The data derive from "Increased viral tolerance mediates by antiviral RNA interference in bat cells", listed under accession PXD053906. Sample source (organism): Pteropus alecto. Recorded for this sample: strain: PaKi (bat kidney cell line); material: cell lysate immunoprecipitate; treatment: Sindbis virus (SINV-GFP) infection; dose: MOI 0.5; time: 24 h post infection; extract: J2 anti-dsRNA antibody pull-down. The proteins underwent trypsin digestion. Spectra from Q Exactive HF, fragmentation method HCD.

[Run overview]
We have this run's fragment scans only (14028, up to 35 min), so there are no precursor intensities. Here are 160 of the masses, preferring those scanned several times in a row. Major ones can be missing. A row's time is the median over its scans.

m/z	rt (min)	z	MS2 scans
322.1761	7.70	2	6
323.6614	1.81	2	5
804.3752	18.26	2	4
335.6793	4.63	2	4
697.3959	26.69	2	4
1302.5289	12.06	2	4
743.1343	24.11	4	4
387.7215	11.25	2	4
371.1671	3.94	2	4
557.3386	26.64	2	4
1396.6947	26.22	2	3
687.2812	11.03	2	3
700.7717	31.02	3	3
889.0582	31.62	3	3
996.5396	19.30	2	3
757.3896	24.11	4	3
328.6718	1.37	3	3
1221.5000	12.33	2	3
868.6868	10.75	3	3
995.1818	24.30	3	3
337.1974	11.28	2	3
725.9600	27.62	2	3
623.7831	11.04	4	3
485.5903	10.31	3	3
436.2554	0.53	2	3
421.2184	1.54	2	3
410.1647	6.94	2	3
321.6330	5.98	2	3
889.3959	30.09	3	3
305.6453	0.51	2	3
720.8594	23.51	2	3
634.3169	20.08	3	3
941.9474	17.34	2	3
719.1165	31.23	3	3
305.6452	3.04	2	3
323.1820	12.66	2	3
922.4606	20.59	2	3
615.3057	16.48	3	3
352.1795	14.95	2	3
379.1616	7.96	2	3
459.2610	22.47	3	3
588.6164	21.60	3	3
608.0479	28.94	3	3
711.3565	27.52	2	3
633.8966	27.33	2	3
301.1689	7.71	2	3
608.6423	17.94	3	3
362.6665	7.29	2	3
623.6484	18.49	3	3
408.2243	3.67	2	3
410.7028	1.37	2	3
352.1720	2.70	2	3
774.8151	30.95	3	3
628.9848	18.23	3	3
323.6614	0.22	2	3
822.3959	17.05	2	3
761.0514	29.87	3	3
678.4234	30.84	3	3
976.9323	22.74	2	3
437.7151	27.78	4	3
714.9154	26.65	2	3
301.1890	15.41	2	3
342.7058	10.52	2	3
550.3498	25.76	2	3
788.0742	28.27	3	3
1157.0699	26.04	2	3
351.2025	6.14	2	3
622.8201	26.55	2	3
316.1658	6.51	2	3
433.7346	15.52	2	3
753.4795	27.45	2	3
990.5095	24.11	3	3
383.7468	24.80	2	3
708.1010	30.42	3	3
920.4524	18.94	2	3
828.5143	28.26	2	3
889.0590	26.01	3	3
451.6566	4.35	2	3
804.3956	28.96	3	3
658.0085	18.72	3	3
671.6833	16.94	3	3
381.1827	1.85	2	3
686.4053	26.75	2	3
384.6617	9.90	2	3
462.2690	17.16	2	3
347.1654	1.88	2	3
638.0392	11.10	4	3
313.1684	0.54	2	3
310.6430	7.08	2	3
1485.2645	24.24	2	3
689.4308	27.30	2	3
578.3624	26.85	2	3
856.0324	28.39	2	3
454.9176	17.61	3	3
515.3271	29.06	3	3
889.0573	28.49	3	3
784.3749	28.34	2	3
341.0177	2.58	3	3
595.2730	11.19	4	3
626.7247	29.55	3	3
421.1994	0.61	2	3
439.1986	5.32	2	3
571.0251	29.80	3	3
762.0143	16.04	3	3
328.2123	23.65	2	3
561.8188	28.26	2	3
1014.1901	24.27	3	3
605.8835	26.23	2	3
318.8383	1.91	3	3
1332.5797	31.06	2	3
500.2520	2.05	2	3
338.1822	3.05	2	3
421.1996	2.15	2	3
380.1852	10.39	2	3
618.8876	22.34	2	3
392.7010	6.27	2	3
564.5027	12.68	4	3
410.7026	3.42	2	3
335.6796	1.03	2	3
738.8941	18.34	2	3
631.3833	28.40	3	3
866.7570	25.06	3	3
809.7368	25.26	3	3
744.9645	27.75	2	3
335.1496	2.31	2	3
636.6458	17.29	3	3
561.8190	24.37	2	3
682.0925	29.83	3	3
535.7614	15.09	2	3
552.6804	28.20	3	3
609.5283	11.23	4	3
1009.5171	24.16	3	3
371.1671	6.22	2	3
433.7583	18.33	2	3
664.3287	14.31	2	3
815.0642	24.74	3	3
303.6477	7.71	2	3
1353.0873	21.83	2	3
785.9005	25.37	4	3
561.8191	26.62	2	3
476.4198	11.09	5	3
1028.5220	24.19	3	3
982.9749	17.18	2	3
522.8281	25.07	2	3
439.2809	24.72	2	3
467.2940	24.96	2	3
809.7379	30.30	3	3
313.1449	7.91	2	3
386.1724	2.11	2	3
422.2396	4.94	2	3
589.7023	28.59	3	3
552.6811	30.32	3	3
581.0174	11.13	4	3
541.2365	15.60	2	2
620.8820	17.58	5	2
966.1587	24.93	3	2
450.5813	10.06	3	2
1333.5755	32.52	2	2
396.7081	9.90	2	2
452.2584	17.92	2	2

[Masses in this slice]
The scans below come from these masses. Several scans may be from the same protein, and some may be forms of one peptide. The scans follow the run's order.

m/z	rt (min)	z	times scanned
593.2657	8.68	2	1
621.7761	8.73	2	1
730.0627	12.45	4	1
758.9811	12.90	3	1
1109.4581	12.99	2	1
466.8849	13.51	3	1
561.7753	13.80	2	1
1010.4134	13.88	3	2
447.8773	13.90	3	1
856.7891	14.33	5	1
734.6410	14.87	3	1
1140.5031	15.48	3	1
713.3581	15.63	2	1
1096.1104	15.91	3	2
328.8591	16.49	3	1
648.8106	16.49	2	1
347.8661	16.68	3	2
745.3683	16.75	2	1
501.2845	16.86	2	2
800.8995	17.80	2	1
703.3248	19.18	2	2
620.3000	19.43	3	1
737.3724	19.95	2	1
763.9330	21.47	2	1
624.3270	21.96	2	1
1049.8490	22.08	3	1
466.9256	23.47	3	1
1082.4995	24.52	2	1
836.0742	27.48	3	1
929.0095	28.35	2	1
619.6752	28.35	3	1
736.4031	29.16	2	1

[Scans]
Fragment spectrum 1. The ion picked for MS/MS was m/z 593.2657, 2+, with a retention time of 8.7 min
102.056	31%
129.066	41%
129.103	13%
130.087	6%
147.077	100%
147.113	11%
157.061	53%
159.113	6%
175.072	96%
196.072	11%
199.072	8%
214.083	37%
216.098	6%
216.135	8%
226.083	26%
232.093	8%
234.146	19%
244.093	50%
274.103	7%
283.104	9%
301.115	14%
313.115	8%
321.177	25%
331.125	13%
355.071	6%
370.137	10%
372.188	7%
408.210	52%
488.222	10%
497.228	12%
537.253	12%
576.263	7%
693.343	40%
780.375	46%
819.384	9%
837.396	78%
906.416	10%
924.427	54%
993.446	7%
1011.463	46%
Marked peaks: 147.113 = y1 +K, 234.146 = y2 +S, 321.177 = y3 +S, 408.210 = y4 +S, 537.253 = y5 +E, 693.343 = y7 +VG, 780.375 = y8 +S, 837.396 = y9 +G, 924.427 = y10 +S, 1011.463 = y11 +S, 175.072 = b2 +SS, 129.103 = y1-H2O, 130.087 = y1-NH3, 216.135 = y2-H2O, 576.263 = y6-H2O, 819.384 = y9-H2O, 906.416 = y10-H2O, 993.446 = y11-H2O, 497.228 = y11-H2O++, 157.061 = b2-H2O, 244.093 = b3-H2O, 331.125 = b4-H2O, 147.077 = a2, 214.083 = internal SSG-H2O, 232.093 = internal SSG, 274.103 = internal GES, 102.056 = immonium E
Best hit: SSSSGSVGESSSK - 0.99

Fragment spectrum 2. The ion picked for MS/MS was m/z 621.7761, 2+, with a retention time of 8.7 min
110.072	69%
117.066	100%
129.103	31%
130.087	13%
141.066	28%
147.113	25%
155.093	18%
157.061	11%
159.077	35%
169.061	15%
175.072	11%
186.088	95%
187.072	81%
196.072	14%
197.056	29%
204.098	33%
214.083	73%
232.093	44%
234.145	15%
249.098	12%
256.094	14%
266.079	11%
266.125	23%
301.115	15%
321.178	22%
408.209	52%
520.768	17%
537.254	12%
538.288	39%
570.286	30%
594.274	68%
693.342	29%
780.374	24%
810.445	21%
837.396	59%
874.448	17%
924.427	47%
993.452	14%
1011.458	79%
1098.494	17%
Relative to scan 1, this peptide measures about 57.02 Da heavier. The peaks in common include that scan's y3, y4, y5, y7, y8, y9, y10 and y11. Moved by the same mass: that scan's b2 to 232.093.
Marked peaks: 147.113 = y1 +K, 234.145 = y2 +S, 321.178 = y3 +S, 408.209 = y4 +S, 537.254 = y5 +E, 594.274 = y6 +G, 693.342 = y7 +V, 780.374 = y8 +S, 837.396 = y9 +G, 924.427 = y10 +S, 1011.458 = y11 +S, 1098.494 = y12 +S, 232.093 = b2 +(+57.02)-SS, 129.103 = y1-H2O, 130.087 = y1-NH3, 993.452 = y11-H2O, 214.083 = b2-H2O, 301.115 = b3-H2O, 117.066 = a1, 204.098 = a2, 157.061 = internal SS-H2O, 159.077 = internal GE-CO, 169.061 = internal GE-H2O, 175.072 = internal SS, 187.072 = internal GE
Best hit: (+57.02)-SSSSGSVGESSSK - 0.80

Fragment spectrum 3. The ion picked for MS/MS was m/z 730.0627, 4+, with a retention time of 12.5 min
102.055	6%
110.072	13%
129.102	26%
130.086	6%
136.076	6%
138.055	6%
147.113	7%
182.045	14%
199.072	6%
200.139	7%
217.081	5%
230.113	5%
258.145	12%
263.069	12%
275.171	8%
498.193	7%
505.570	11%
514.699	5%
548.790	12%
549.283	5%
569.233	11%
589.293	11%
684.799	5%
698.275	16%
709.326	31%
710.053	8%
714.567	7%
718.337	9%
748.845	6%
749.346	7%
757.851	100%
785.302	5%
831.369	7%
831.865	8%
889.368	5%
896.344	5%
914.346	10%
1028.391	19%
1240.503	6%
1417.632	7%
Marked peaks: 147.113 = y1 +K, 275.171 = y2 +Q, 589.293 = y6, 718.337 = y7 +E, 1417.632 = y13, 709.326 = y13++, 757.851 = y14++ +P, 505.570 = y14+++, 831.369 = y15++ +M(+15.99), 498.193 = b5, 569.233 = b6 +A, 698.275 = b7 +E, 785.302 = b8 +S, 914.346 = b9 +E, 1028.391 = b10 +N, 514.699 = b10++, 129.102 = y1-H2O, 130.086 = y1-NH3, 258.145 = y2-NH3, 748.845 = y14-H2O++, 896.344 = b9-H2O, 199.072 = internal SE-H2O, 217.081 = internal SE, 263.069 = internal DM(+15.99), 102.055 = immonium E, 110.072 = immonium H, 749.346 = y14-H2O++ M+1, 831.865 = y15++ M+1
Best hit: GSSEHAESENLDM(+15.99)PPEDETKEGAGEQK - 0.99

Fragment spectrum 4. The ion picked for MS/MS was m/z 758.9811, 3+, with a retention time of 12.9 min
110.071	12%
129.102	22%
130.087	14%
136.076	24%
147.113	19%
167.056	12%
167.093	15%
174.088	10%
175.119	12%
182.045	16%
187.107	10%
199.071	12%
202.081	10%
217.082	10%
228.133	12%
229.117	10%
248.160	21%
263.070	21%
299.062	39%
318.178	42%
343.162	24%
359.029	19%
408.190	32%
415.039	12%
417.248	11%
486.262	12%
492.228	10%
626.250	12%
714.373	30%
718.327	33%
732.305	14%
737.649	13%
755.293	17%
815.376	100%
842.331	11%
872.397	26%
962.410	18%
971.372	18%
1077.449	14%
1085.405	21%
Marked peaks: 147.113 = y1 +K, 248.160 = y2 +T, 492.228 = y4 +DE, 718.327 = y6 +PE, 815.376 = y7 +P, 408.190 = y7++, 962.410 = y8 +M(+15.99), 1077.449 = y9 +D, 202.081 = b2 +(+57.02)-GS, 626.250 = b6, 755.293 = b7 +E, 842.331 = b8 +S, 971.372 = b9 +E, 1085.405 = b10 +N, 129.102 = y1-H2O, 130.087 = y1-NH3, 174.088 = a2, 737.649 = precursor-CH4SO+++, 199.071 = internal SE-H2O, 217.082 = internal SE, 228.133 = internal NL, 229.117 = internal LD, 263.070 = internal DM(+15.99), 343.162 = internal NLD, 110.071 = immonium H
Best hit: (+57.02)-GSSEHAESENLDM(+15.99)PPEDETK - 0.60; GSSEH(+57.02)AESENLDM(+15.99)PPEDETK - 0.05
The peaks do not settle the modification site.

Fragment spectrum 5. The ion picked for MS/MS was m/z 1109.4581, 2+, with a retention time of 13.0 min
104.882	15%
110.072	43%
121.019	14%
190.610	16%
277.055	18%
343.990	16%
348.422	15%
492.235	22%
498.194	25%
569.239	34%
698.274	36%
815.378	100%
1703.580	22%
Marked peaks: 492.235 = y4, 815.378 = y7 +PPE, 498.194 = b5, 698.274 = b7 +AE, 110.072 = immonium H
Best hit: GSSEHAESENLDM(+15.99)PPEDETK - 0.90

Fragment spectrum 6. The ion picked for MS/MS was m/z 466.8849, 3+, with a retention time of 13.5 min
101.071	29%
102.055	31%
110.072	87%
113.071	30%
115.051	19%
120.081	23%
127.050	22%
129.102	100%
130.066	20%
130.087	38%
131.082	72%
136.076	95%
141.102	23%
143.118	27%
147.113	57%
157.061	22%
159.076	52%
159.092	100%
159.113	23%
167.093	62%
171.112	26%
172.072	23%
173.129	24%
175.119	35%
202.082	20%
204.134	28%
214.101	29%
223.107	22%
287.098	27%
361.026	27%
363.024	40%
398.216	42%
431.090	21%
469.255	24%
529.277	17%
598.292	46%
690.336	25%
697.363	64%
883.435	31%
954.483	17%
Marked peaks: 147.113 = y1 +K, 204.134 = y2 +G, 398.216 = y3 +H(+57.02), 469.255 = y4 +A, 598.292 = y5 +E, 697.363 = y6 +V, 883.435 = y7 +W, 954.483 = y8 +A, 159.076 = b2 +AS, 129.102 = y1-H2O, 130.087 = y1-NH3, 131.082 = a2, 172.072 = internal NG, 202.082 = internal SN, 287.098 = internal NGD, 102.055 = immonium E, 110.072 = immonium H, 159.092 = immonium W
Best hit: ASNGDAWVEAH(+57.02)GK - 0.90

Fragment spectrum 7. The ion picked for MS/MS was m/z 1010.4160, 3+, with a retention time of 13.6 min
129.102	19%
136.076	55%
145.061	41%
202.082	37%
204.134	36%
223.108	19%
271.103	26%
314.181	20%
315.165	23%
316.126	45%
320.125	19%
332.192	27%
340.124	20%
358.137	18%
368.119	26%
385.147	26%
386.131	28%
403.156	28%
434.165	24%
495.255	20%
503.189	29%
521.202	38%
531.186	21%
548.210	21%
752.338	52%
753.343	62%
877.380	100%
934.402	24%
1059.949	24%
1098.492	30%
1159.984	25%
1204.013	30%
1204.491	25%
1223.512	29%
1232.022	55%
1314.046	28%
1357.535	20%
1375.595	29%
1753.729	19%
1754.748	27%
Marked peaks: 204.134 = y2 +GK, 332.192 = y3 +Q, 495.255 = y4 +Y, 1098.492 = y13, 1375.595 = y16 +GGY, 877.380 = y20++, 934.402 = y21++ +N, 1159.984 = y26++, 1232.022 = y28++ +GS, 145.061 = b2 +SG, 202.082 = b3 +G, 316.126 = b4 +N, 403.156 = b5 +S, 129.102 = y1-H2O, 314.181 = y3-H2O, 315.165 = y3-NH3, 1223.512 = y28-NH3++, 385.147 = b5-H2O, 386.131 = b5-NH3, 548.210 = b6-H2O, 136.076 = immonium Y
Best hit: SGGNSYGSGGSSYNPGSHGGYGGGSGGGSSYQGK picked at isotope +1 - 0.90

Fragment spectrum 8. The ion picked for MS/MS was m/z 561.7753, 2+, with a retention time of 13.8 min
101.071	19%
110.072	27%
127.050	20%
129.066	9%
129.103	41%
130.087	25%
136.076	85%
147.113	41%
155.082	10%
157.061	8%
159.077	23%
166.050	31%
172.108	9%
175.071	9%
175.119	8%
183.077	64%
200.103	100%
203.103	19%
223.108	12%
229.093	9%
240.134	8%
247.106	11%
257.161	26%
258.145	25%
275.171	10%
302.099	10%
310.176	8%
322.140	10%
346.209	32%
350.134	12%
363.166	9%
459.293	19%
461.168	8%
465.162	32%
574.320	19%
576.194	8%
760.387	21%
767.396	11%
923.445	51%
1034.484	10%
Marked peaks: 147.113 = y1 +K, 275.171 = y2 +Q, 346.209 = y3 +A, 459.293 = y4 +I, 574.320 = y5 +D, 760.387 = y6 +E(+57.02), 923.445 = y7 +Y, 200.103 = b2 +AQ, 363.166 = b3 +Y, 129.103 = y1-H2O, 130.087 = y1-NH3, 257.161 = y2-H2O, 258.145 = y2-NH3, 1034.484 = y8-NH3, 183.077 = b2-NH3, 172.108 = a2, 302.099 = internal E(+57.02)D, 322.140 = internal YE(+57.02)-CO, 350.134 = internal YE(+57.02), 465.162 = internal YE(+57.02)D, 101.071 = immonium Q, 136.076 = immonium Y
Best hit: AQYE(+57.02)DIAQK - 0.75

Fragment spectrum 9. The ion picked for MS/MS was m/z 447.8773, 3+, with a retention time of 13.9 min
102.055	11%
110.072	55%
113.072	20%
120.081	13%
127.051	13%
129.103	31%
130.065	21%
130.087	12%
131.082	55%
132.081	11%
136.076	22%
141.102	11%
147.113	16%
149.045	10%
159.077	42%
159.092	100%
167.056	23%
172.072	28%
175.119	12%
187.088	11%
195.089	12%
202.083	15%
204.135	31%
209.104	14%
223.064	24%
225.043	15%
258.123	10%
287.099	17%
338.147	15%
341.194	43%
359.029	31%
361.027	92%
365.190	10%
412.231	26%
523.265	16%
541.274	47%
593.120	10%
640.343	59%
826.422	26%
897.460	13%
Relative to scan 6, this peptide measures about 57.02 Da lighter. The peaks in common include scan 6's b2, y1 and y2. Moved by the same mass: scan 6's y3 to 341.194, y4 to 412.231, y5 to 541.274, y6 to 640.343, y7 to 826.422.
Marked peaks: 147.113 = y1 +K, 204.135 = y2 +G, 341.194 = y3 +H, 412.231 = y4 +A, 541.274 = y5 +E, 640.343 = y6 +V, 826.422 = y7 +W, 897.460 = y8 +A, 159.077 = b2 +AS, 129.103 = y1-H2O, 130.087 = y1-NH3, 523.265 = y5-H2O, 131.082 = a2, 172.072 = internal NG, 195.089 = internal HG, 202.083 = internal SN, 209.104 = internal AH, 258.123 = internal AW, 287.099 = internal NGD, 338.147 = internal EAH, 102.055 = immonium E, 110.072 = immonium H, 159.092 = immonium W
Best hit: ASNGDAWVEAHGK - 0.99

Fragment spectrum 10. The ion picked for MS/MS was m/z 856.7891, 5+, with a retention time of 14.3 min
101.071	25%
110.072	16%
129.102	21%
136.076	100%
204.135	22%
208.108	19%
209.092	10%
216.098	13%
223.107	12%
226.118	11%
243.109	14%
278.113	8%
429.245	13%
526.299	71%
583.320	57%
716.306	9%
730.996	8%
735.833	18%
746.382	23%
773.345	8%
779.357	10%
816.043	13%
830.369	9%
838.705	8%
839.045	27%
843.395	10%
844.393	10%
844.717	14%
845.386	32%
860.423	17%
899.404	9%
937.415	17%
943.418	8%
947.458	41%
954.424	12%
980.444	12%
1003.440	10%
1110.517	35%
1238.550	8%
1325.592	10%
Marked peaks: 204.135 = y2 +GK, 429.245 = y4 +PQ, 526.299 = y5 +P, 583.320 = y6 +G, 746.382 = y7 +Y, 860.423 = y8 +N, 947.458 = y9 +S, 1110.517 = y10 +Y, 226.118 = b2 +QP, 129.102 = y1-H2O, 843.395 = y8-NH3, 1238.550 = y22-NH3++, 208.108 = b2-H2O, 209.092 = b2-NH3, 716.306 = b7-NH3, 954.424 = b18-NH3++, 101.071 = a1, 216.098 = internal QS, 243.109 = internal NQ, 278.113 = internal YN, 110.072 = immonium H, 136.076 = immonium Y, 844.393 = y8-NH3 M+1
Best hit: QPHGGQQKPSYGSGYQSHPGQQQSYNQSQYSNYGPPQGK - 0.90

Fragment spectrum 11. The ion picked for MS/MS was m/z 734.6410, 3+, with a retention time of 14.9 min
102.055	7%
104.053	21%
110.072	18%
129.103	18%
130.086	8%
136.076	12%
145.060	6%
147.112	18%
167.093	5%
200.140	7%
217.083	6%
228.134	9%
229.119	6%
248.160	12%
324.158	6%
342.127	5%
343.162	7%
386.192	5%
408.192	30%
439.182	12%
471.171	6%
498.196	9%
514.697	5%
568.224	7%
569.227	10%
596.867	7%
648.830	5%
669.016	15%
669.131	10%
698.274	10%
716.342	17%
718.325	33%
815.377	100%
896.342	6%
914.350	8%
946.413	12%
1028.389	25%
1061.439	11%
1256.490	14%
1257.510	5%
Compared with scan 5, the neutral mass is about 16.00 Da lighter. Recurring here: that scan's b5, b7 and y7.
Marked peaks: 147.112 = y1 +K, 248.160 = y2 +T, 718.325 = y6, 815.377 = y7 +P, 408.192 = y7++, 946.413 = y8 +M, 1061.439 = y9 +D, 145.060 = b2 +GS, 498.196 = b5 +SEH, 569.227 = b6 +A, 698.274 = b7 +E, 914.350 = b9 +SE, 1028.389 = b10 +N, 514.697 = b10++, 1256.490 = b12 +LD, 129.103 = y1-H2O, 130.086 = y1-NH3, 896.342 = b9-H2O, 200.140 = internal NL-CO, 217.083 = internal SE, 228.134 = internal NL, 229.119 = internal LD, 342.127 = internal PED, 343.162 = internal NLD, 439.182 = internal PPED, 471.171 = internal PEDE, 568.224 = internal PPEDE, 102.055 = immonium E, 104.053 = immonium M, 110.072 = immonium H
Best hit: GSSEHAESENLDMPPEDETK - 0.99

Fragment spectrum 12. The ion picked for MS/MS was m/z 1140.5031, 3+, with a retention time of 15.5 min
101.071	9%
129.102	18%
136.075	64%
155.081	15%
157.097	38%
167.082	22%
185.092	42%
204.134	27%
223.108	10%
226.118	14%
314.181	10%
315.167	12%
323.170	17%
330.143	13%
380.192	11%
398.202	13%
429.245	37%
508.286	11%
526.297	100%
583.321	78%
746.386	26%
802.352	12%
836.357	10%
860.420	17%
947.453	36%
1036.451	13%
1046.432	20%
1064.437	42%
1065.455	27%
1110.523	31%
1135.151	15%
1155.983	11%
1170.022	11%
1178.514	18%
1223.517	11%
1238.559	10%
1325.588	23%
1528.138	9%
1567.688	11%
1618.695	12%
Compared with scan 10, this peptide measures about 860.42 Da lighter. Shared peaks include that scan's y2, y4, y5, y6, y7, y8, y9 and y10.
Marked peaks: 204.134 = y2 +GK, 429.245 = y4 +PQ, 526.297 = y5 +P, 583.321 = y6 +G, 746.386 = y7 +Y, 860.420 = y8 +N, 947.453 = y9 +S, 1110.523 = y10 +Y, 1238.559 = y11 +Q, 1325.588 = y12 +S, 1567.688 = y14 +NQ, 1178.514 = y21++, 185.092 = b2 +PS, 1064.437 = b10, 129.102 = y1-H2O, 314.181 = y3-H2O, 315.167 = y3-NH3, 1170.022 = y21-NH3++, 1528.138 = y28-NH3++, 167.082 = b2-H2O, 330.143 = b3-H2O, 1046.432 = b10-H2O, 836.357 = b16-H2O++, 157.097 = a2, 1036.451 = a10, 155.081 = internal PG, 226.118 = internal PQ, 323.170 = internal PPQ, 380.192 = internal GPPQ, 101.071 = immonium Q, 136.075 = immonium Y
Best hit: PSYGSGYQSHPGQQQSYNQSQYSNYGPPQGK - 0.90

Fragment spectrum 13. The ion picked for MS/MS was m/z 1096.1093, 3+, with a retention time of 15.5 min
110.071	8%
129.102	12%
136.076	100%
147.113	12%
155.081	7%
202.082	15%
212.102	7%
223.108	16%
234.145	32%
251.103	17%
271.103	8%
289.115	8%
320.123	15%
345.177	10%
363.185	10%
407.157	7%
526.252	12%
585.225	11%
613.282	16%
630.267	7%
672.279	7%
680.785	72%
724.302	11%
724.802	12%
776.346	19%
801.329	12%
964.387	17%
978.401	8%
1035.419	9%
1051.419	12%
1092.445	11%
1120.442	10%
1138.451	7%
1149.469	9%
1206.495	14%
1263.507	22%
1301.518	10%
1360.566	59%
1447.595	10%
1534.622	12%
Marked peaks: 147.113 = y1 +K, 234.145 = y2 +S, 363.185 = y3 +E, 526.252 = y4 +Y, 613.282 = y5 +S, 776.346 = y6 +Y, 978.401 = y8 +SD, 1035.419 = y9 +G, 1092.445 = y10 +G, 1149.469 = y11 +G, 1206.495 = y12 +G, 1263.507 = y13 +G, 1360.566 = y14 +P, 680.785 = y14++, 1447.595 = y15 +S, 724.302 = y15++, 1534.622 = y16 +S, 630.267 = b6, 801.329 = b8 +GN, 964.387 = b9 +Y, 1051.419 = b10 +S, 1138.451 = b11 +S, 1301.518 = b12 +Y, 129.102 = y1-H2O, 345.177 = y3-H2O, 672.279 = y14-NH3++, 1120.442 = b11-H2O, 155.081 = internal PG, 202.082 = internal SN, 212.102 = internal PGG, 223.108 = internal YS-CO, 251.103 = internal YS, 271.103 = internal SNS-H2O, 289.115 = internal SNS, 110.071 = immonium H, 136.076 = immonium Y, 724.802 = y15++ M+1
Best hit: GYSHGQGNYSSYSNSYSSPGGGGGSDYSYESK - 0.99

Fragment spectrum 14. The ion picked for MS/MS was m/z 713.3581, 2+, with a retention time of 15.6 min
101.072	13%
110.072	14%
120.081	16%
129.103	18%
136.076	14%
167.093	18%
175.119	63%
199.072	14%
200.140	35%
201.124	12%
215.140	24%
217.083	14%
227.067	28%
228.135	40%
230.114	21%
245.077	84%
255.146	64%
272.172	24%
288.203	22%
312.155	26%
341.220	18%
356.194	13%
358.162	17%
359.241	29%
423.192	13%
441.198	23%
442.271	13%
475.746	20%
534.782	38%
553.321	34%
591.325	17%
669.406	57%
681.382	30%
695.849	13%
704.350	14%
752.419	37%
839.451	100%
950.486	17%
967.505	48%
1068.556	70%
Marked peaks: 175.119 = y1 +R, 288.203 = y2 +L, 359.241 = y3 +A, 553.321 = y4 +H(+57.02), 681.382 = y5 +Q, 752.419 = y6 +A, 839.451 = y7 +S, 967.505 = y8 +Q, 1068.556 = y9 +T, 534.782 = y9++, 591.325 = y10++ +I, 245.077 = b2 +ED, 358.162 = b3 +I, 950.486 = y8-NH3, 475.746 = y8-NH3++, 227.067 = b2-H2O, 441.198 = b4-H2O, 217.083 = a2, 704.350 = precursor-H2O++, 215.140 = internal IT, 230.114 = internal TQ, 101.072 = immonium Q, 110.072 = immonium H
Best hit: EDITQSAQH(+57.02)ALR - 0.90

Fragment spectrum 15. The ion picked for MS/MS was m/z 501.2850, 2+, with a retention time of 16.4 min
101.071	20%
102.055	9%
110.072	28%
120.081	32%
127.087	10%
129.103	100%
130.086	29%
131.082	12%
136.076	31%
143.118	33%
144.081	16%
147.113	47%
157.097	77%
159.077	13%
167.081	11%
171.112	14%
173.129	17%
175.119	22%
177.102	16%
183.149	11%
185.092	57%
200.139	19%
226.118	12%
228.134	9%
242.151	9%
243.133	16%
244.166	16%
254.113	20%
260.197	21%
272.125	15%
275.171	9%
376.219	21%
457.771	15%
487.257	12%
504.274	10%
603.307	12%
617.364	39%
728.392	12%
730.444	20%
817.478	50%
Marked peaks: 147.113 = y1 +K, 275.171 = y3 +GA, 376.219 = y4 +T, 504.274 = y5 +Q, 617.364 = y6 +L, 730.444 = y7 +L, 817.478 = y8 +S, 457.771 = y9++ +P, 185.092 = b2 +SP, 272.125 = b3 +S, 129.103 = y1-H2O, 130.086 = y1-NH3, 200.139 = y2-H2O, 487.257 = y5-NH3, 167.081 = b2-H2O, 254.113 = b3-H2O, 157.097 = a2, 131.082 = internal TG-CO, 159.077 = internal TG, 242.151 = internal LQ, 101.071 = immonium Q
Best hit: SPSLLQTGAK - 0.99

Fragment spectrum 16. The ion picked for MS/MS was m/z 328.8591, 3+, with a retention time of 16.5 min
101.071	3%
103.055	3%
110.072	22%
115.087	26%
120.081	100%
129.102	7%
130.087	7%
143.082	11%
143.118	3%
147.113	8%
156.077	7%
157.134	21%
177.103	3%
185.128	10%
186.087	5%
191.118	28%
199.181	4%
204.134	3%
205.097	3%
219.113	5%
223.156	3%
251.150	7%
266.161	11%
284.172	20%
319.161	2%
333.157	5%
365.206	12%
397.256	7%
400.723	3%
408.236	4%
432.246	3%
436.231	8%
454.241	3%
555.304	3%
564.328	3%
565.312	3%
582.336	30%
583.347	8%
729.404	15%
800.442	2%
Marked peaks: 147.113 = y1 +K, 284.172 = y2 +H, 397.256 = y3 +L, 582.336 = y5 +GQ, 729.404 = y6 +F, 365.206 = y6++, 800.442 = y7 +A, 400.723 = y7++, 185.128 = b2 +LA, 129.102 = y1-H2O, 130.087 = y1-NH3, 266.161 = y2-H2O, 565.312 = y5-NH3, 157.134 = a2, 115.087 = internal AA-CO, 143.082 = internal AA, 177.103 = internal FG-CO, 186.087 = internal GQ, 191.118 = internal AF-CO, 205.097 = internal FG, 219.113 = internal AF, 223.156 = internal LH-CO, 251.150 = internal LH, 333.157 = internal FGQ, 436.231 = internal GQLH, 101.071 = immonium Q, 110.072 = immonium H, 120.081 = immonium F
Best hit: LAAFGQLHK - 0.99

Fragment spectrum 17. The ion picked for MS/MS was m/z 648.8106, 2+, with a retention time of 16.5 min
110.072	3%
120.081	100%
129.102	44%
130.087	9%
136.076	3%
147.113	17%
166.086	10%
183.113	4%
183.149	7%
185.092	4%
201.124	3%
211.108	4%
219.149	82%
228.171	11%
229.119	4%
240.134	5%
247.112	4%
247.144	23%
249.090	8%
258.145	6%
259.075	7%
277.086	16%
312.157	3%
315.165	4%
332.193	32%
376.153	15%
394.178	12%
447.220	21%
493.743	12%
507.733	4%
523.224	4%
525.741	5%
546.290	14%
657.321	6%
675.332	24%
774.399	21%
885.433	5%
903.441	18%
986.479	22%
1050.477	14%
Marked peaks: 147.113 = y1 +K, 332.193 = y3 +GQ, 447.220 = y4 +D, 546.290 = y5 +V, 675.332 = y6 +E, 774.399 = y7 +V, 903.441 = y8 +E, 1050.477 = y9 +M(+15.99), 525.741 = y9++, 247.144 = b2 +FV, 394.178 = b3 +M(+15.99), 523.224 = b4 +E, 129.102 = y1-H2O, 130.087 = y1-NH3, 258.145 = y2-NH3, 315.165 = y3-NH3, 657.321 = y6-H2O, 885.433 = y8-H2O, 986.479 = y9-CH4SO, 493.743 = y9-CH4SO++, 219.149 = a2, 201.124 = internal EV-CO, 211.108 = internal EV-H2O, 229.119 = internal EV, 247.112 = internal VM(+15.99), 249.090 = internal M(+15.99)E-CO, 259.075 = internal M(+15.99)E-H2O, 277.086 = internal M(+15.99)E, 376.153 = internal VM(+15.99)E, 120.081 = immonium F
Best hit: FVM(+15.99)EVEVDGQK - 0.99

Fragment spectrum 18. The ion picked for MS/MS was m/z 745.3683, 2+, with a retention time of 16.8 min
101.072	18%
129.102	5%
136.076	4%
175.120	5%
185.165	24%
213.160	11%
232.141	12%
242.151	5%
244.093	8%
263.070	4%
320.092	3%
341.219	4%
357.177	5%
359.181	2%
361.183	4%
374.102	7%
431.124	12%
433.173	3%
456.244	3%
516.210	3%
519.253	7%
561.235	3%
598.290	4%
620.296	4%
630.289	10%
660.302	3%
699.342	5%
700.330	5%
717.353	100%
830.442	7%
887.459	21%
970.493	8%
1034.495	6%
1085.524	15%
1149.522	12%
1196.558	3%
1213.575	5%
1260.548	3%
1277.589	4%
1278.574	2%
Marked peaks: 175.120 = y1 +R, 232.141 = y2 +G, 361.183 = y3 +E, 519.253 = y5 +GT, 620.296 = y6 +T, 717.353 = y7 +P, 359.181 = y7++, 830.442 = y8 +L, 887.459 = y9 +G, 1034.495 = y10 +M(+15.99), 1149.522 = y11 +D, 1277.589 = y12 +Q, 213.160 = b2 +VL, 341.219 = b3 +Q, 456.244 = b4 +D, 660.302 = b6 +M(+15.99)G, 699.342 = y7-H2O, 700.330 = y7-NH3, 970.493 = y10-CH4SO, 1085.524 = y11-CH4SO, 1213.575 = y12-CH4SO, 1260.548 = y12-NH3, 630.289 = y12-H2O++, 185.165 = a2, 242.151 = internal LQ, 244.093 = internal QD, 263.070 = internal DM(+15.99), 320.092 = internal DM(+15.99)G, 357.177 = internal LQD, 433.173 = internal DM(+15.99)GL, 101.072 = immonium Q
Best hit: VLQDM(+15.99)GLPTGTEGR - 0.99

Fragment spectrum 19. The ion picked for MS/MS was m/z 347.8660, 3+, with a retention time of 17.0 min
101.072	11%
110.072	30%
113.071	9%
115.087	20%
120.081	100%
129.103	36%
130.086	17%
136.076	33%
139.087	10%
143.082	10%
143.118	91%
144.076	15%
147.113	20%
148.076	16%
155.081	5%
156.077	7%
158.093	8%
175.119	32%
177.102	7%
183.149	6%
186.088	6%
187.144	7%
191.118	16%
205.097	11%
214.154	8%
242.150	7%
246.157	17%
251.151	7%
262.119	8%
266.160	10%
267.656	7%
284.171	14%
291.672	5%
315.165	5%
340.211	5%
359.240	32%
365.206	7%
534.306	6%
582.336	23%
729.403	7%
Relative to scan 16, the neutral mass is about 57.02 Da heavier. The peaks in common include scan 16's y1, y2, y5, y6 and y6++. Moved by the same mass: scan 16's b2 to 242.150.
Marked peaks: 147.113 = y1 +K, 284.171 = y2 +H, 582.336 = y5 +GQL, 291.672 = y5++, 729.403 = y6 +F, 365.206 = y6++, 242.150 = b2 +(+57.02)-LA, 129.103 = y1-H2O, 130.086 = y1-NH3, 266.160 = y2-H2O, 143.118 = a1, 214.154 = a2, 115.087 = internal AA-CO, 143.082 = internal AA, 158.093 = internal GQ-CO, 177.102 = internal FG-CO, 186.088 = internal GQ, 205.097 = internal FG, 251.151 = internal LH, 101.072 = immonium Q, 110.072 = immonium H, 120.081 = immonium F
Best hit: (+57.02)-LAAFGQLHK - 0.70

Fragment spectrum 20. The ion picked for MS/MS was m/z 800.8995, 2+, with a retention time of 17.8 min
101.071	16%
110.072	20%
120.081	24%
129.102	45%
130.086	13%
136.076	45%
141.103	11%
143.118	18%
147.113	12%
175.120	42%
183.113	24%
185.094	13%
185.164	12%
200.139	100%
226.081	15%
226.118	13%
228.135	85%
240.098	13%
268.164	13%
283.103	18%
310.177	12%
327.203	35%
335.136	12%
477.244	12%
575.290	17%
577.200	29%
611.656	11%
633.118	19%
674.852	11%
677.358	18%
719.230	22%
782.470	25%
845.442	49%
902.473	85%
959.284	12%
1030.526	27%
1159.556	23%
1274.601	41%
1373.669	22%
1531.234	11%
Marked peaks: 175.120 = y1 +R, 477.244 = y4 +SSQ, 677.358 = y6 +SL, 845.442 = y8 +PA, 902.473 = y9 +G, 1030.526 = y10 +Q, 1159.556 = y11 +E, 1274.601 = y12 +D, 1373.669 = y13 +V, 228.135 = b2 +NL, 327.203 = b3 +V, 310.177 = b3-NH3, 200.139 = a2, 226.118 = internal GPA, 101.071 = immonium Q
Best hit: NLVDEQGPASLSSQR - 0.99

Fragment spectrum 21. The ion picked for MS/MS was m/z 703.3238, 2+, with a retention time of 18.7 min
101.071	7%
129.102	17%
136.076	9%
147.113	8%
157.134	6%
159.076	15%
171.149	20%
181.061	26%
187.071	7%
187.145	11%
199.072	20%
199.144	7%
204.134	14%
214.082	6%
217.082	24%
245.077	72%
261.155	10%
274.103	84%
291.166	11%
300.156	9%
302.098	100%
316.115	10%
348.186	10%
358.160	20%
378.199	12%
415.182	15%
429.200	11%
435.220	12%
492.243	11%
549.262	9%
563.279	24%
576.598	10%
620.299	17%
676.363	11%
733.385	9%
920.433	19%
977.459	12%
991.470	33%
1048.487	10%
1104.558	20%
Marked peaks: 147.113 = y1 +K, 204.134 = y2 +G, 291.166 = y3 +S, 348.186 = y4 +G, 435.220 = y5 +S, 549.262 = y6 +N, 620.299 = y7 +A, 733.385 = y8 +I, 977.459 = y10 +DE, 1048.487 = y11 +A, 245.077 = b2 +DE, 358.160 = b3 +L, 429.200 = b4 +A, 129.102 = y1-H2O, 217.082 = a2, 300.156 = internal LAD, 316.115 = internal ADE
Best hit: DELADEIANSGSGK - 0.75

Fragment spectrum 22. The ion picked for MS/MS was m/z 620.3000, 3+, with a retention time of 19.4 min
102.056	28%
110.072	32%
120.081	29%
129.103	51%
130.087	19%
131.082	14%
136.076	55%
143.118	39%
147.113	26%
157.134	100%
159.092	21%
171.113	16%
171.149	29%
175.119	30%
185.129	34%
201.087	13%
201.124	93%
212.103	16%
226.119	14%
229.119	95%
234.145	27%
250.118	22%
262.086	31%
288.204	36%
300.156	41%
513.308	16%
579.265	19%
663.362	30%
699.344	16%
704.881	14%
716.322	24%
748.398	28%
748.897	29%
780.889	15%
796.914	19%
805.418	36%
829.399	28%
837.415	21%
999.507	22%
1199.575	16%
Marked peaks: 147.113 = y1 +K, 234.145 = y2 +S, 579.265 = y5 +DTE, 716.322 = y6 +H, 829.399 = y7 +I, 999.507 = y9 +GI, 229.119 = b2 +VE, 300.156 = b3 +A, 129.103 = y1-H2O, 130.087 = y1-NH3, 201.124 = a2, 102.056 = immonium E, 110.072 = immonium H
Best hit: VEAVNM(+15.99)AEGIIHDTESK - 0.99

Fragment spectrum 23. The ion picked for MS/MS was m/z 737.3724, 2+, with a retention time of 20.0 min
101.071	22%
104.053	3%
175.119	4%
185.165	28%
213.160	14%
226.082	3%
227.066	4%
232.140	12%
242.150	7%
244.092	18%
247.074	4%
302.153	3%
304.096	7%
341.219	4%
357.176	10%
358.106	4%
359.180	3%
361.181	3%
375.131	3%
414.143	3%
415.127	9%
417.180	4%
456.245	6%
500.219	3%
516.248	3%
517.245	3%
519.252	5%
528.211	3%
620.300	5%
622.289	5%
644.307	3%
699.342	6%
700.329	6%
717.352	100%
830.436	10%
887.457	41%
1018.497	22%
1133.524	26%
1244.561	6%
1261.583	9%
Against scan 18, this peptide measures about 15.99 Da lighter. The peaks in common include that scan's y2, y3, y5, y6, y7, y7++, y8 and y9. Shifted by that mass: scan 18's b6 to 644.307, y10 to 1018.497, y11 to 1133.524, y12 to 1261.583.
Marked peaks: 175.119 = y1 +R, 232.140 = y2 +G, 361.181 = y3 +E, 519.252 = y5 +GT, 620.300 = y6 +T, 717.352 = y7 +P, 359.180 = y7++, 830.436 = y8 +L, 887.457 = y9 +G, 1018.497 = y10 +M, 1133.524 = y11 +D, 1261.583 = y12 +Q, 213.160 = b2 +VL, 341.219 = b3 +Q, 456.245 = b4 +D, 644.307 = b6 +MG, 699.342 = y7-H2O, 700.329 = y7-NH3, 1244.561 = y12-NH3, 622.289 = y12-H2O++, 185.165 = a2, 242.150 = internal LQ, 244.092 = internal QD, 247.074 = internal DM, 302.153 = internal MGL, 304.096 = internal DMG, 357.176 = internal LQD, 375.131 = internal QDM, 417.180 = internal DMGL, 101.071 = immonium Q, 104.053 = immonium M
Best hit: VLQDMGLPTGTEGR - 0.99

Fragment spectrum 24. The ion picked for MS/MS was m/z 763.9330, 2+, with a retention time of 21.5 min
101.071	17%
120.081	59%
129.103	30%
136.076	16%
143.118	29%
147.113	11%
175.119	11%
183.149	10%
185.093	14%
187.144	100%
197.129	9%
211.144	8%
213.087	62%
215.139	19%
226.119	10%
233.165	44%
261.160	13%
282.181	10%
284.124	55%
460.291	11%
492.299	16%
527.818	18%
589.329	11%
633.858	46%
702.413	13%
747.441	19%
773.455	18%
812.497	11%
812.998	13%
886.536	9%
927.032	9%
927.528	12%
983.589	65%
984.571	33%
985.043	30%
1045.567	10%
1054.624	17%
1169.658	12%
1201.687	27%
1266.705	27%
Marked peaks: 147.113 = y1 +K, 460.291 = y4 +ANK, 589.329 = y5 +E, 702.413 = y6 +L, 773.455 = y7 +A, 886.536 = y8 +L, 983.589 = y9 +P, 492.299 = y9++, 1054.624 = y10 +A, 527.818 = y10++, 1169.658 = y11 +D, 1266.705 = y12 +P, 633.858 = y12++, 261.160 = b2 +LF, 129.103 = y1-H2O, 233.165 = a2, 183.149 = internal PL-CO, 185.093 = internal PD-CO, 211.144 = internal PL, 213.087 = internal PD, 282.181 = internal APL, 284.124 = internal PDA, 120.081 = immonium F
Best hit: LFPDAPLALEANKK - 0.99

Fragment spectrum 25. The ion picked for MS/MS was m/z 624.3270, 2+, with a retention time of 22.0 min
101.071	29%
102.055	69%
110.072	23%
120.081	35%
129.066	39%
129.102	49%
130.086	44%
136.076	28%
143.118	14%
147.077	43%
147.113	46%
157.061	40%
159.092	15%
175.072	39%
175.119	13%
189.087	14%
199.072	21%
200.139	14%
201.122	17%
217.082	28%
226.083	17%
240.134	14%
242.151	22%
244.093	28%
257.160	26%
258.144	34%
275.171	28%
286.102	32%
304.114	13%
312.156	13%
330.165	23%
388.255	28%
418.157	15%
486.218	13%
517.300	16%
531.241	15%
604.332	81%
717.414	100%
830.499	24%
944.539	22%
Marked peaks: 147.113 = y1 +K, 275.171 = y2 +Q, 388.255 = y3 +L, 517.300 = y4 +E, 604.332 = y5 +S, 717.414 = y6 +L, 830.499 = y7 +L, 944.539 = y8 +N, 175.072 = b2 +SS, 304.114 = b3 +E, 418.157 = b4 +N, 531.241 = b5 +L, 129.102 = y1-H2O, 130.086 = y1-NH3, 257.160 = y2-H2O, 258.144 = y2-NH3, 157.061 = b2-H2O, 286.102 = b3-H2O, 147.077 = a2, 189.087 = internal SE-CO, 199.072 = internal SE-H2O, 201.122 = internal LS, 217.082 = internal SE, 226.083 = internal EN-H2O, 242.151 = internal LQ, 244.093 = internal EN, 312.156 = internal LSE-H2O, 330.165 = internal LSE, 101.071 = immonium Q, 102.055 = immonium E
Best hit: SSENLLSELQK - 0.99

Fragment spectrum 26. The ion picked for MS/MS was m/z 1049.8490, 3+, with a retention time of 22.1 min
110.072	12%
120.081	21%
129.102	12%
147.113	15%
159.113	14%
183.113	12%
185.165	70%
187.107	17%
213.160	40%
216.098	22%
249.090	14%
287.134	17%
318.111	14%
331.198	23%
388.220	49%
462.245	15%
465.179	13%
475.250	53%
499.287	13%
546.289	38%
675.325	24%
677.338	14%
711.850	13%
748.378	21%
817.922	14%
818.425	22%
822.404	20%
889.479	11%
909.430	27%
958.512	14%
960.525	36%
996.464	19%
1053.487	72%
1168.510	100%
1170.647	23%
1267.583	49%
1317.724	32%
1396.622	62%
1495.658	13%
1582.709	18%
Marked peaks: 147.113 = y1 +K, 331.198 = y3 +PS, 388.220 = y4 +G, 475.250 = y5 +S, 546.289 = y6 +A, 675.325 = y7 +E, 822.404 = y8 +F, 909.430 = y9 +S, 996.464 = y10 +S, 1053.487 = y11 +G, 1168.510 = y12 +D, 1267.583 = y13 +V, 1396.622 = y14 +E, 1582.709 = y16 +SV, 213.160 = b2 +LV, 499.287 = b5 +SQA, 889.479 = b9, 960.525 = b10 +A, 1170.647 = b12 +PI, 1317.724 = b13 +F, 129.102 = y1-H2O, 817.922 = b16-H2O++, 818.425 = b16-NH3++, 185.165 = a2, 159.113 = internal VS-CO, 187.107 = internal VS, 216.098 = internal SQ, 249.090 = internal TM(+15.99), 287.134 = internal SQA, 110.072 = immonium H, 120.081 = immonium F
Best hit: LVSQAGPVHAPIFTM(+15.99)SVEVDGSSFEASGPSK - 0.99

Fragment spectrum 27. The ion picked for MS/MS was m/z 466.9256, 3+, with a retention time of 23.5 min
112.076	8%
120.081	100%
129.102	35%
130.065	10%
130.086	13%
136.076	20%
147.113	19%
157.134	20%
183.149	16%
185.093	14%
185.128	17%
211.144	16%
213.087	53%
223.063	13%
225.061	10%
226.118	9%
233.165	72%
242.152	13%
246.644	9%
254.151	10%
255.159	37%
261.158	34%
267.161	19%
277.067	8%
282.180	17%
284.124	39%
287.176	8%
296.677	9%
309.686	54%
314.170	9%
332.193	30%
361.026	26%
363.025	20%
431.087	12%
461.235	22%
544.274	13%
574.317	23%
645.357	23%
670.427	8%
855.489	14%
Relative to scan 24, this peptide measures about 128.10 Da lighter. The peaks in common include that scan's b2 and y1. Moved by the same mass: scan 24's y4 to 332.193 (y3 here), y5 to 461.235 (y4 here), y6 to 574.317 (y5 here), y7 to 645.357 (y6 here), y9 to 855.489 (y8 here).
Marked peaks: 147.113 = y1 +K, 332.193 = y3 +AN, 461.235 = y4 +E, 574.317 = y5 +L, 645.357 = y6 +A, 855.489 = y8 +PL, 261.158 = b2 +LF, 544.274 = b5 +PDA, 129.102 = y1-H2O, 130.086 = y1-NH3, 233.165 = a2, 157.134 = internal LA-CO, 183.149 = internal PL-CO, 185.093 = internal PD-CO, 185.128 = internal LA, 211.144 = internal PL, 213.087 = internal PD, 282.180 = internal APL, 284.124 = internal PDA, 314.170 = internal ALE, 120.081 = immonium F
Best hit: LFPDAPLALEANK - 0.99

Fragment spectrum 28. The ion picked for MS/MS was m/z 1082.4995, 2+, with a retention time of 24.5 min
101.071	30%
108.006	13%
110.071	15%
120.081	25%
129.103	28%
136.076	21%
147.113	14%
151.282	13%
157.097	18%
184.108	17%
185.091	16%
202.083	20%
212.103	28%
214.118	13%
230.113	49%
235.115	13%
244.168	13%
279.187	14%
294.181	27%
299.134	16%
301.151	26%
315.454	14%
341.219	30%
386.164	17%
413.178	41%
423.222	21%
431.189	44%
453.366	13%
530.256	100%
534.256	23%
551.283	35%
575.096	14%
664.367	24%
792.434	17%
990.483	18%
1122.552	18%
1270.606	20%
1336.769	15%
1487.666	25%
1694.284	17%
Marked peaks: 147.113 = y1 +K, 294.181 = y2 +F, 423.222 = y3 +E, 551.283 = y4 +Q, 664.367 = y5 +I, 792.434 = y6 +Q, 1122.552 = y9 +DQS, 1487.666 = y12 +AM(+15.99)F, 230.113 = b2 +(+57.02)-AT, 431.189 = b4 +SN, 530.256 = b5 +V, 129.103 = y1-H2O, 534.256 = y4-NH3, 990.483 = y8-NH3, 212.103 = b2-H2O, 299.134 = b3-H2O, 413.178 = b4-H2O, 101.071 = a1, 202.083 = internal SN, 214.118 = internal NV, 301.151 = internal SNV, 120.081 = immonium F
Best hit: (+57.02)-ATSNVFAM(+15.99)FDQSQIQEFK - 0.75

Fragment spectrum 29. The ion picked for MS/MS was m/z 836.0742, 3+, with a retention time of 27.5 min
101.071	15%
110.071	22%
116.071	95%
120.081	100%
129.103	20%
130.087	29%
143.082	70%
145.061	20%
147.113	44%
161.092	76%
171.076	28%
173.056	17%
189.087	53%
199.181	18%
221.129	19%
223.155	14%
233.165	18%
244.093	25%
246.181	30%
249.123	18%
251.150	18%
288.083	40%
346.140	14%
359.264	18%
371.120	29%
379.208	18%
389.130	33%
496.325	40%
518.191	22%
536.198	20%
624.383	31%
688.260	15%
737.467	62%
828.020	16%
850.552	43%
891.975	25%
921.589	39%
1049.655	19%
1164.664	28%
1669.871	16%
Marked peaks: 147.113 = y1 +K, 246.181 = y2 +V, 359.264 = y3 +I, 496.325 = y4 +H, 624.383 = y5 +Q, 737.467 = y6 +L, 850.552 = y7 +L, 921.589 = y8 +A, 1049.655 = y9 +Q, 1164.664 = y10 +D, 891.975 = y16++, 189.087 = b2 +ST, 129.103 = y1-H2O, 130.087 = y1-NH3, 171.076 = b2-H2O, 161.092 = a2, 145.061 = internal N(+0.98)G-CO, 173.056 = internal N(+0.98)G, 221.129 = internal TF-CO, 223.155 = internal HI-CO, 244.093 = internal DQ, 249.123 = internal TF, 251.150 = internal HI, 288.083 = internal N(+0.98)GD, 379.208 = internal LQH, 389.130 = internal TN(+0.98)GD, 101.071 = immonium Q, 110.071 = immonium H, 120.081 = immonium F
Best hit: STN(+0.98)GDTFLGGEDFDQALLQHIVK - 0.95

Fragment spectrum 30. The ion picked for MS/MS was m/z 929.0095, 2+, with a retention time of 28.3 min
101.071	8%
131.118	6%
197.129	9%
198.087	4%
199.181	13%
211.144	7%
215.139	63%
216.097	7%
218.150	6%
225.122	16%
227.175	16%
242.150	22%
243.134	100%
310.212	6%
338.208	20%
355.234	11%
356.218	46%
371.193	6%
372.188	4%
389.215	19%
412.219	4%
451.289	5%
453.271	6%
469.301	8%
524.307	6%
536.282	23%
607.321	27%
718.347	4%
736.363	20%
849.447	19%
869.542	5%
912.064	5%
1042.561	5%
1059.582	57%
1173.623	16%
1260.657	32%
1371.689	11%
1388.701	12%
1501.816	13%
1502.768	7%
Marked peaks: 218.150 = y2 +AK, 389.215 = y4 +GN, 536.282 = y5 +F, 607.321 = y6 +A, 736.363 = y7 +E, 849.447 = y8 +L, 1059.582 = y10 +PL, 1173.623 = y11 +N, 1260.657 = y12 +S, 243.134 = b2 +EI, 356.218 = b3 +I, 469.301 = b4 +L, 372.188 = y4-NH3, 718.347 = y7-H2O, 1042.561 = y10-NH3, 1371.689 = y13-NH3, 225.122 = b2-H2O, 338.208 = b3-H2O, 451.289 = b4-H2O, 215.139 = a2, 198.087 = internal QS-H2O, 199.181 = internal II-CO, 211.144 = internal PL, 216.097 = internal QS, 227.175 = internal II, 242.150 = internal LQ, 355.234 = internal ILQ, 412.219 = internal SNPL, 453.271 = internal PLLE, 524.307 = internal PLLEA, 101.071 = immonium Q
Best hit: EIILQSNPLLEAFGNAK - 0.99

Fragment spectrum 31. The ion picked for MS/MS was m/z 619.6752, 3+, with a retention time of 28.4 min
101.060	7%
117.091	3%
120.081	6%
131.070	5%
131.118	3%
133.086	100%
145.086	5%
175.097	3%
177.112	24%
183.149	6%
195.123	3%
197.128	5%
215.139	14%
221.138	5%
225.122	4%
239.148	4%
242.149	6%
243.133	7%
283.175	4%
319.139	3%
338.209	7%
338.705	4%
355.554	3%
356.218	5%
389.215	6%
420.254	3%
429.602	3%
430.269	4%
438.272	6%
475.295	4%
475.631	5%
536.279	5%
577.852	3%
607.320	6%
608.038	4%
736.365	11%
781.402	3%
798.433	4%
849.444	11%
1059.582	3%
Same neutral mass as scan 30, in a different charge state and at about the same time. Recurring here: scan 30's b2, b3, y4, y5, y6, y7, y8 and y10.
Marked peaks: 389.215 = y4, 536.279 = y5 +F, 607.320 = y6 +A, 736.365 = y7 +E, 849.444 = y8 +L, 1059.582 = y10 +PL, 243.133 = b2 +EI, 356.218 = b3 +I, 798.433 = b7, 225.122 = b2-H2O, 338.209 = b3-H2O, 781.402 = b7-NH3, 215.139 = a2, 319.139 = internal FGN, 438.272 = internal NPLL, 120.081 = immonium F
Best hit: EIILQSNPLLEAFGNAK - 0.99

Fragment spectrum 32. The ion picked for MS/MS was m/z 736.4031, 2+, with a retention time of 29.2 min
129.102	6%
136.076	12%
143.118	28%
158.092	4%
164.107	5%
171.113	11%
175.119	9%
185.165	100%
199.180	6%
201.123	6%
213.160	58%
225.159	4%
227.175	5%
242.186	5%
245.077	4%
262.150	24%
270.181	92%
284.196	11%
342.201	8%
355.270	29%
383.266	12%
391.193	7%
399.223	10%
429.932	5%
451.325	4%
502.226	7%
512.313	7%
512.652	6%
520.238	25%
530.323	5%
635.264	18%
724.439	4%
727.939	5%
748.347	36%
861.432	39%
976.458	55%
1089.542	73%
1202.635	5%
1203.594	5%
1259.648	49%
Marked peaks: 175.119 = y1 +R, 262.150 = y2 +S, 391.193 = y3 +E, 520.238 = y4 +E, 635.264 = y5 +D, 748.347 = y6 +L, 861.432 = y7 +I, 976.458 = y8 +D, 1089.542 = y9 +L, 1202.635 = y10 +I, 1259.648 = y11 +G, 213.160 = b2 +LV, 270.181 = b3 +G, 383.266 = b4 +I, 158.092 = y1-NH3, 502.226 = y4-H2O, 185.165 = a2, 242.186 = a3, 355.270 = a4, 143.118 = internal GI-CO, 171.113 = internal GI, 199.180 = internal IL-CO, 227.175 = internal IL, 245.077 = internal DE, 284.196 = internal GIL, 342.201 = internal ILD, 399.223 = internal GILD
Best hit: LVGILDILDEESR - 0.99

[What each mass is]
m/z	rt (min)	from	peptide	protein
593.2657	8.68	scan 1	SSSSGSVGESSSK	KRT10 of Homo sapiens (or a close relative), a contaminant
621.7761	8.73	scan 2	(+57.02)-SSSSGSVGESSSK (uncertain)	KRT10 of Homo sapiens (or a close relative), a contaminant, if the peptide is right
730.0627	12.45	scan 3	GSSEHAESENLDM(+15.99)PPEDETKEGAGEQK	Interleukin enhancer-binding factor 3 (L5L332)
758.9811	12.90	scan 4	(+57.02)-GSSEHAESENLDM(+15.99)PPEDETK (uncertain)	Interleukin enhancer-binding factor 3 (L5L332), if the peptide is right
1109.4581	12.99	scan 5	GSSEHAESENLDM(+15.99)PPEDETK	Interleukin enhancer-binding factor 3 (L5L332)
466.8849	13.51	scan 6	ASNGDAWVEAH(+57.02)GK	Stress-70 protein, mitochondrial (L5JU93)
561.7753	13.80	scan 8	AQYE(+57.02)DIAQK (uncertain)	KRT1 of Homo sapiens (or a close relative), a contaminant, if the peptide is right
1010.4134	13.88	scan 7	SGGNSYGSGGSSYNPGSHGGYGGGSGGGSSYQGK picked at isotope +1	Interleukin enhancer-binding factor 3 (L5L332)
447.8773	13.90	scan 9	ASNGDAWVEAHGK	Stress-70 protein, mitochondrial (L5JU93)
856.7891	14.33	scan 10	QPHGGQQKPSYGSGYQSHPGQQQSYNQSQYSNYGPPQGK	Interleukin enhancer-binding factor 3 (L5L332)
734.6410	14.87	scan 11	GSSEHAESENLDMPPEDETK	Interleukin enhancer-binding factor 3 (L5L332)
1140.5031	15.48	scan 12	PSYGSGYQSHPGQQQSYNQSQYSNYGPPQGK	Interleukin enhancer-binding factor 3 (L5L332)
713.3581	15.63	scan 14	EDITQSAQH(+57.02)ALR	Interleukin enhancer-binding factor 3 (L5L332)
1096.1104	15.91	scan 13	GYSHGQGNYSSYSNSYSSPGGGGGSDYSYESK	Interleukin enhancer-binding factor 3 (L5L332)
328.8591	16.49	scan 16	LAAFGQLHK	Interleukin enhancer-binding factor 3 (L5L332)
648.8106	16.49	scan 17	FVM(+15.99)EVEVDGQK	Interleukin enhancer-binding factor 3 (L5L332)
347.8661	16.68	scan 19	(+57.02)-LAAFGQLHK (uncertain)	Interleukin enhancer-binding factor 3 (L5L332), if the peptide is right
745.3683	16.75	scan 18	VLQDM(+15.99)GLPTGTEGR	Interleukin enhancer-binding factor 3 (L5L332)
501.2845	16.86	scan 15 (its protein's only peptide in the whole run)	SPSLLQTGAK	Myb-binding protein 1A (L5JXD5) (rests on one peptide)
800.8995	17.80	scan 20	NLVDEQGPASLSSQR	LIM domain only protein 7 (L5KHG9)
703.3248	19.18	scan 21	DELADEIANSGSGK (uncertain)	-
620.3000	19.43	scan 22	VEAVNM(+15.99)AEGIIHDTESK	Stress-70 protein, mitochondrial (L5JU93)
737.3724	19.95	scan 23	VLQDMGLPTGTEGR	Interleukin enhancer-binding factor 3 (L5L332)
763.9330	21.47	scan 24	LFPDAPLALEANKK	Interleukin enhancer-binding factor 3 (L5L332)
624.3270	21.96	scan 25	SSENLLSELQK	Unconventional myosin-VI (L5JPR7)
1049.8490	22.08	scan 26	LVSQAGPVHAPIFTM(+15.99)SVEVDGSSFEASGPSK	Interleukin enhancer-binding factor 3 (L5L332)
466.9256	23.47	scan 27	LFPDAPLALEANK	Interleukin enhancer-binding factor 3 (L5L332)
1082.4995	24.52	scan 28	(+57.02)-ATSNVFAM(+15.99)FDQSQIQEFK (uncertain)	Myosin regulatory light polypeptide 9 (L5K2Z4), if the peptide is right
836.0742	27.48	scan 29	STN(+0.98)GDTFLGGEDFDQALLQHIVK	Stress-70 protein, mitochondrial (L5JU93)
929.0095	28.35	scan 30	EIILQSNPLLEAFGNAK	Myosin-Ie (L5K239)
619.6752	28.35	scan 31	EIILQSNPLLEAFGNAK	Myosin-Ie (L5K239)
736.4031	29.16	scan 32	LVGILDILDEESR	Unconventional myosin-VI (L5JPR7)

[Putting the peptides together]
- Scans 3, 5, 7, 10, 11, 12, 13, 14, 16, 17, 18, 23, 24, 26 and 27: 13 peptides of Interleukin enhancer-binding factor 3 (PAL_GLEAN10002415, L5L332). These scans cover residues 84-110, 309-329, 417-447, 458-471, 551-561, 584-597, 731-769, 772-803 and 813-846 of its 892 residues. Scans 4 and 19 may belong here too.
- Scans 6, 9, 22 and 29: 3 peptides of Stress-70 protein, mitochondrial (PAL_GLEAN10016815, L5JU93). These scans cover residues 147-159, 266-288 and 592-608 of its 692 residues.
- Scans 25 and 32: 2 peptides of Unconventional myosin-VI (PAL_GLEAN10025233, L5JPR7). These scans cover residues 522-534 and 905-915 of its 1275 residues.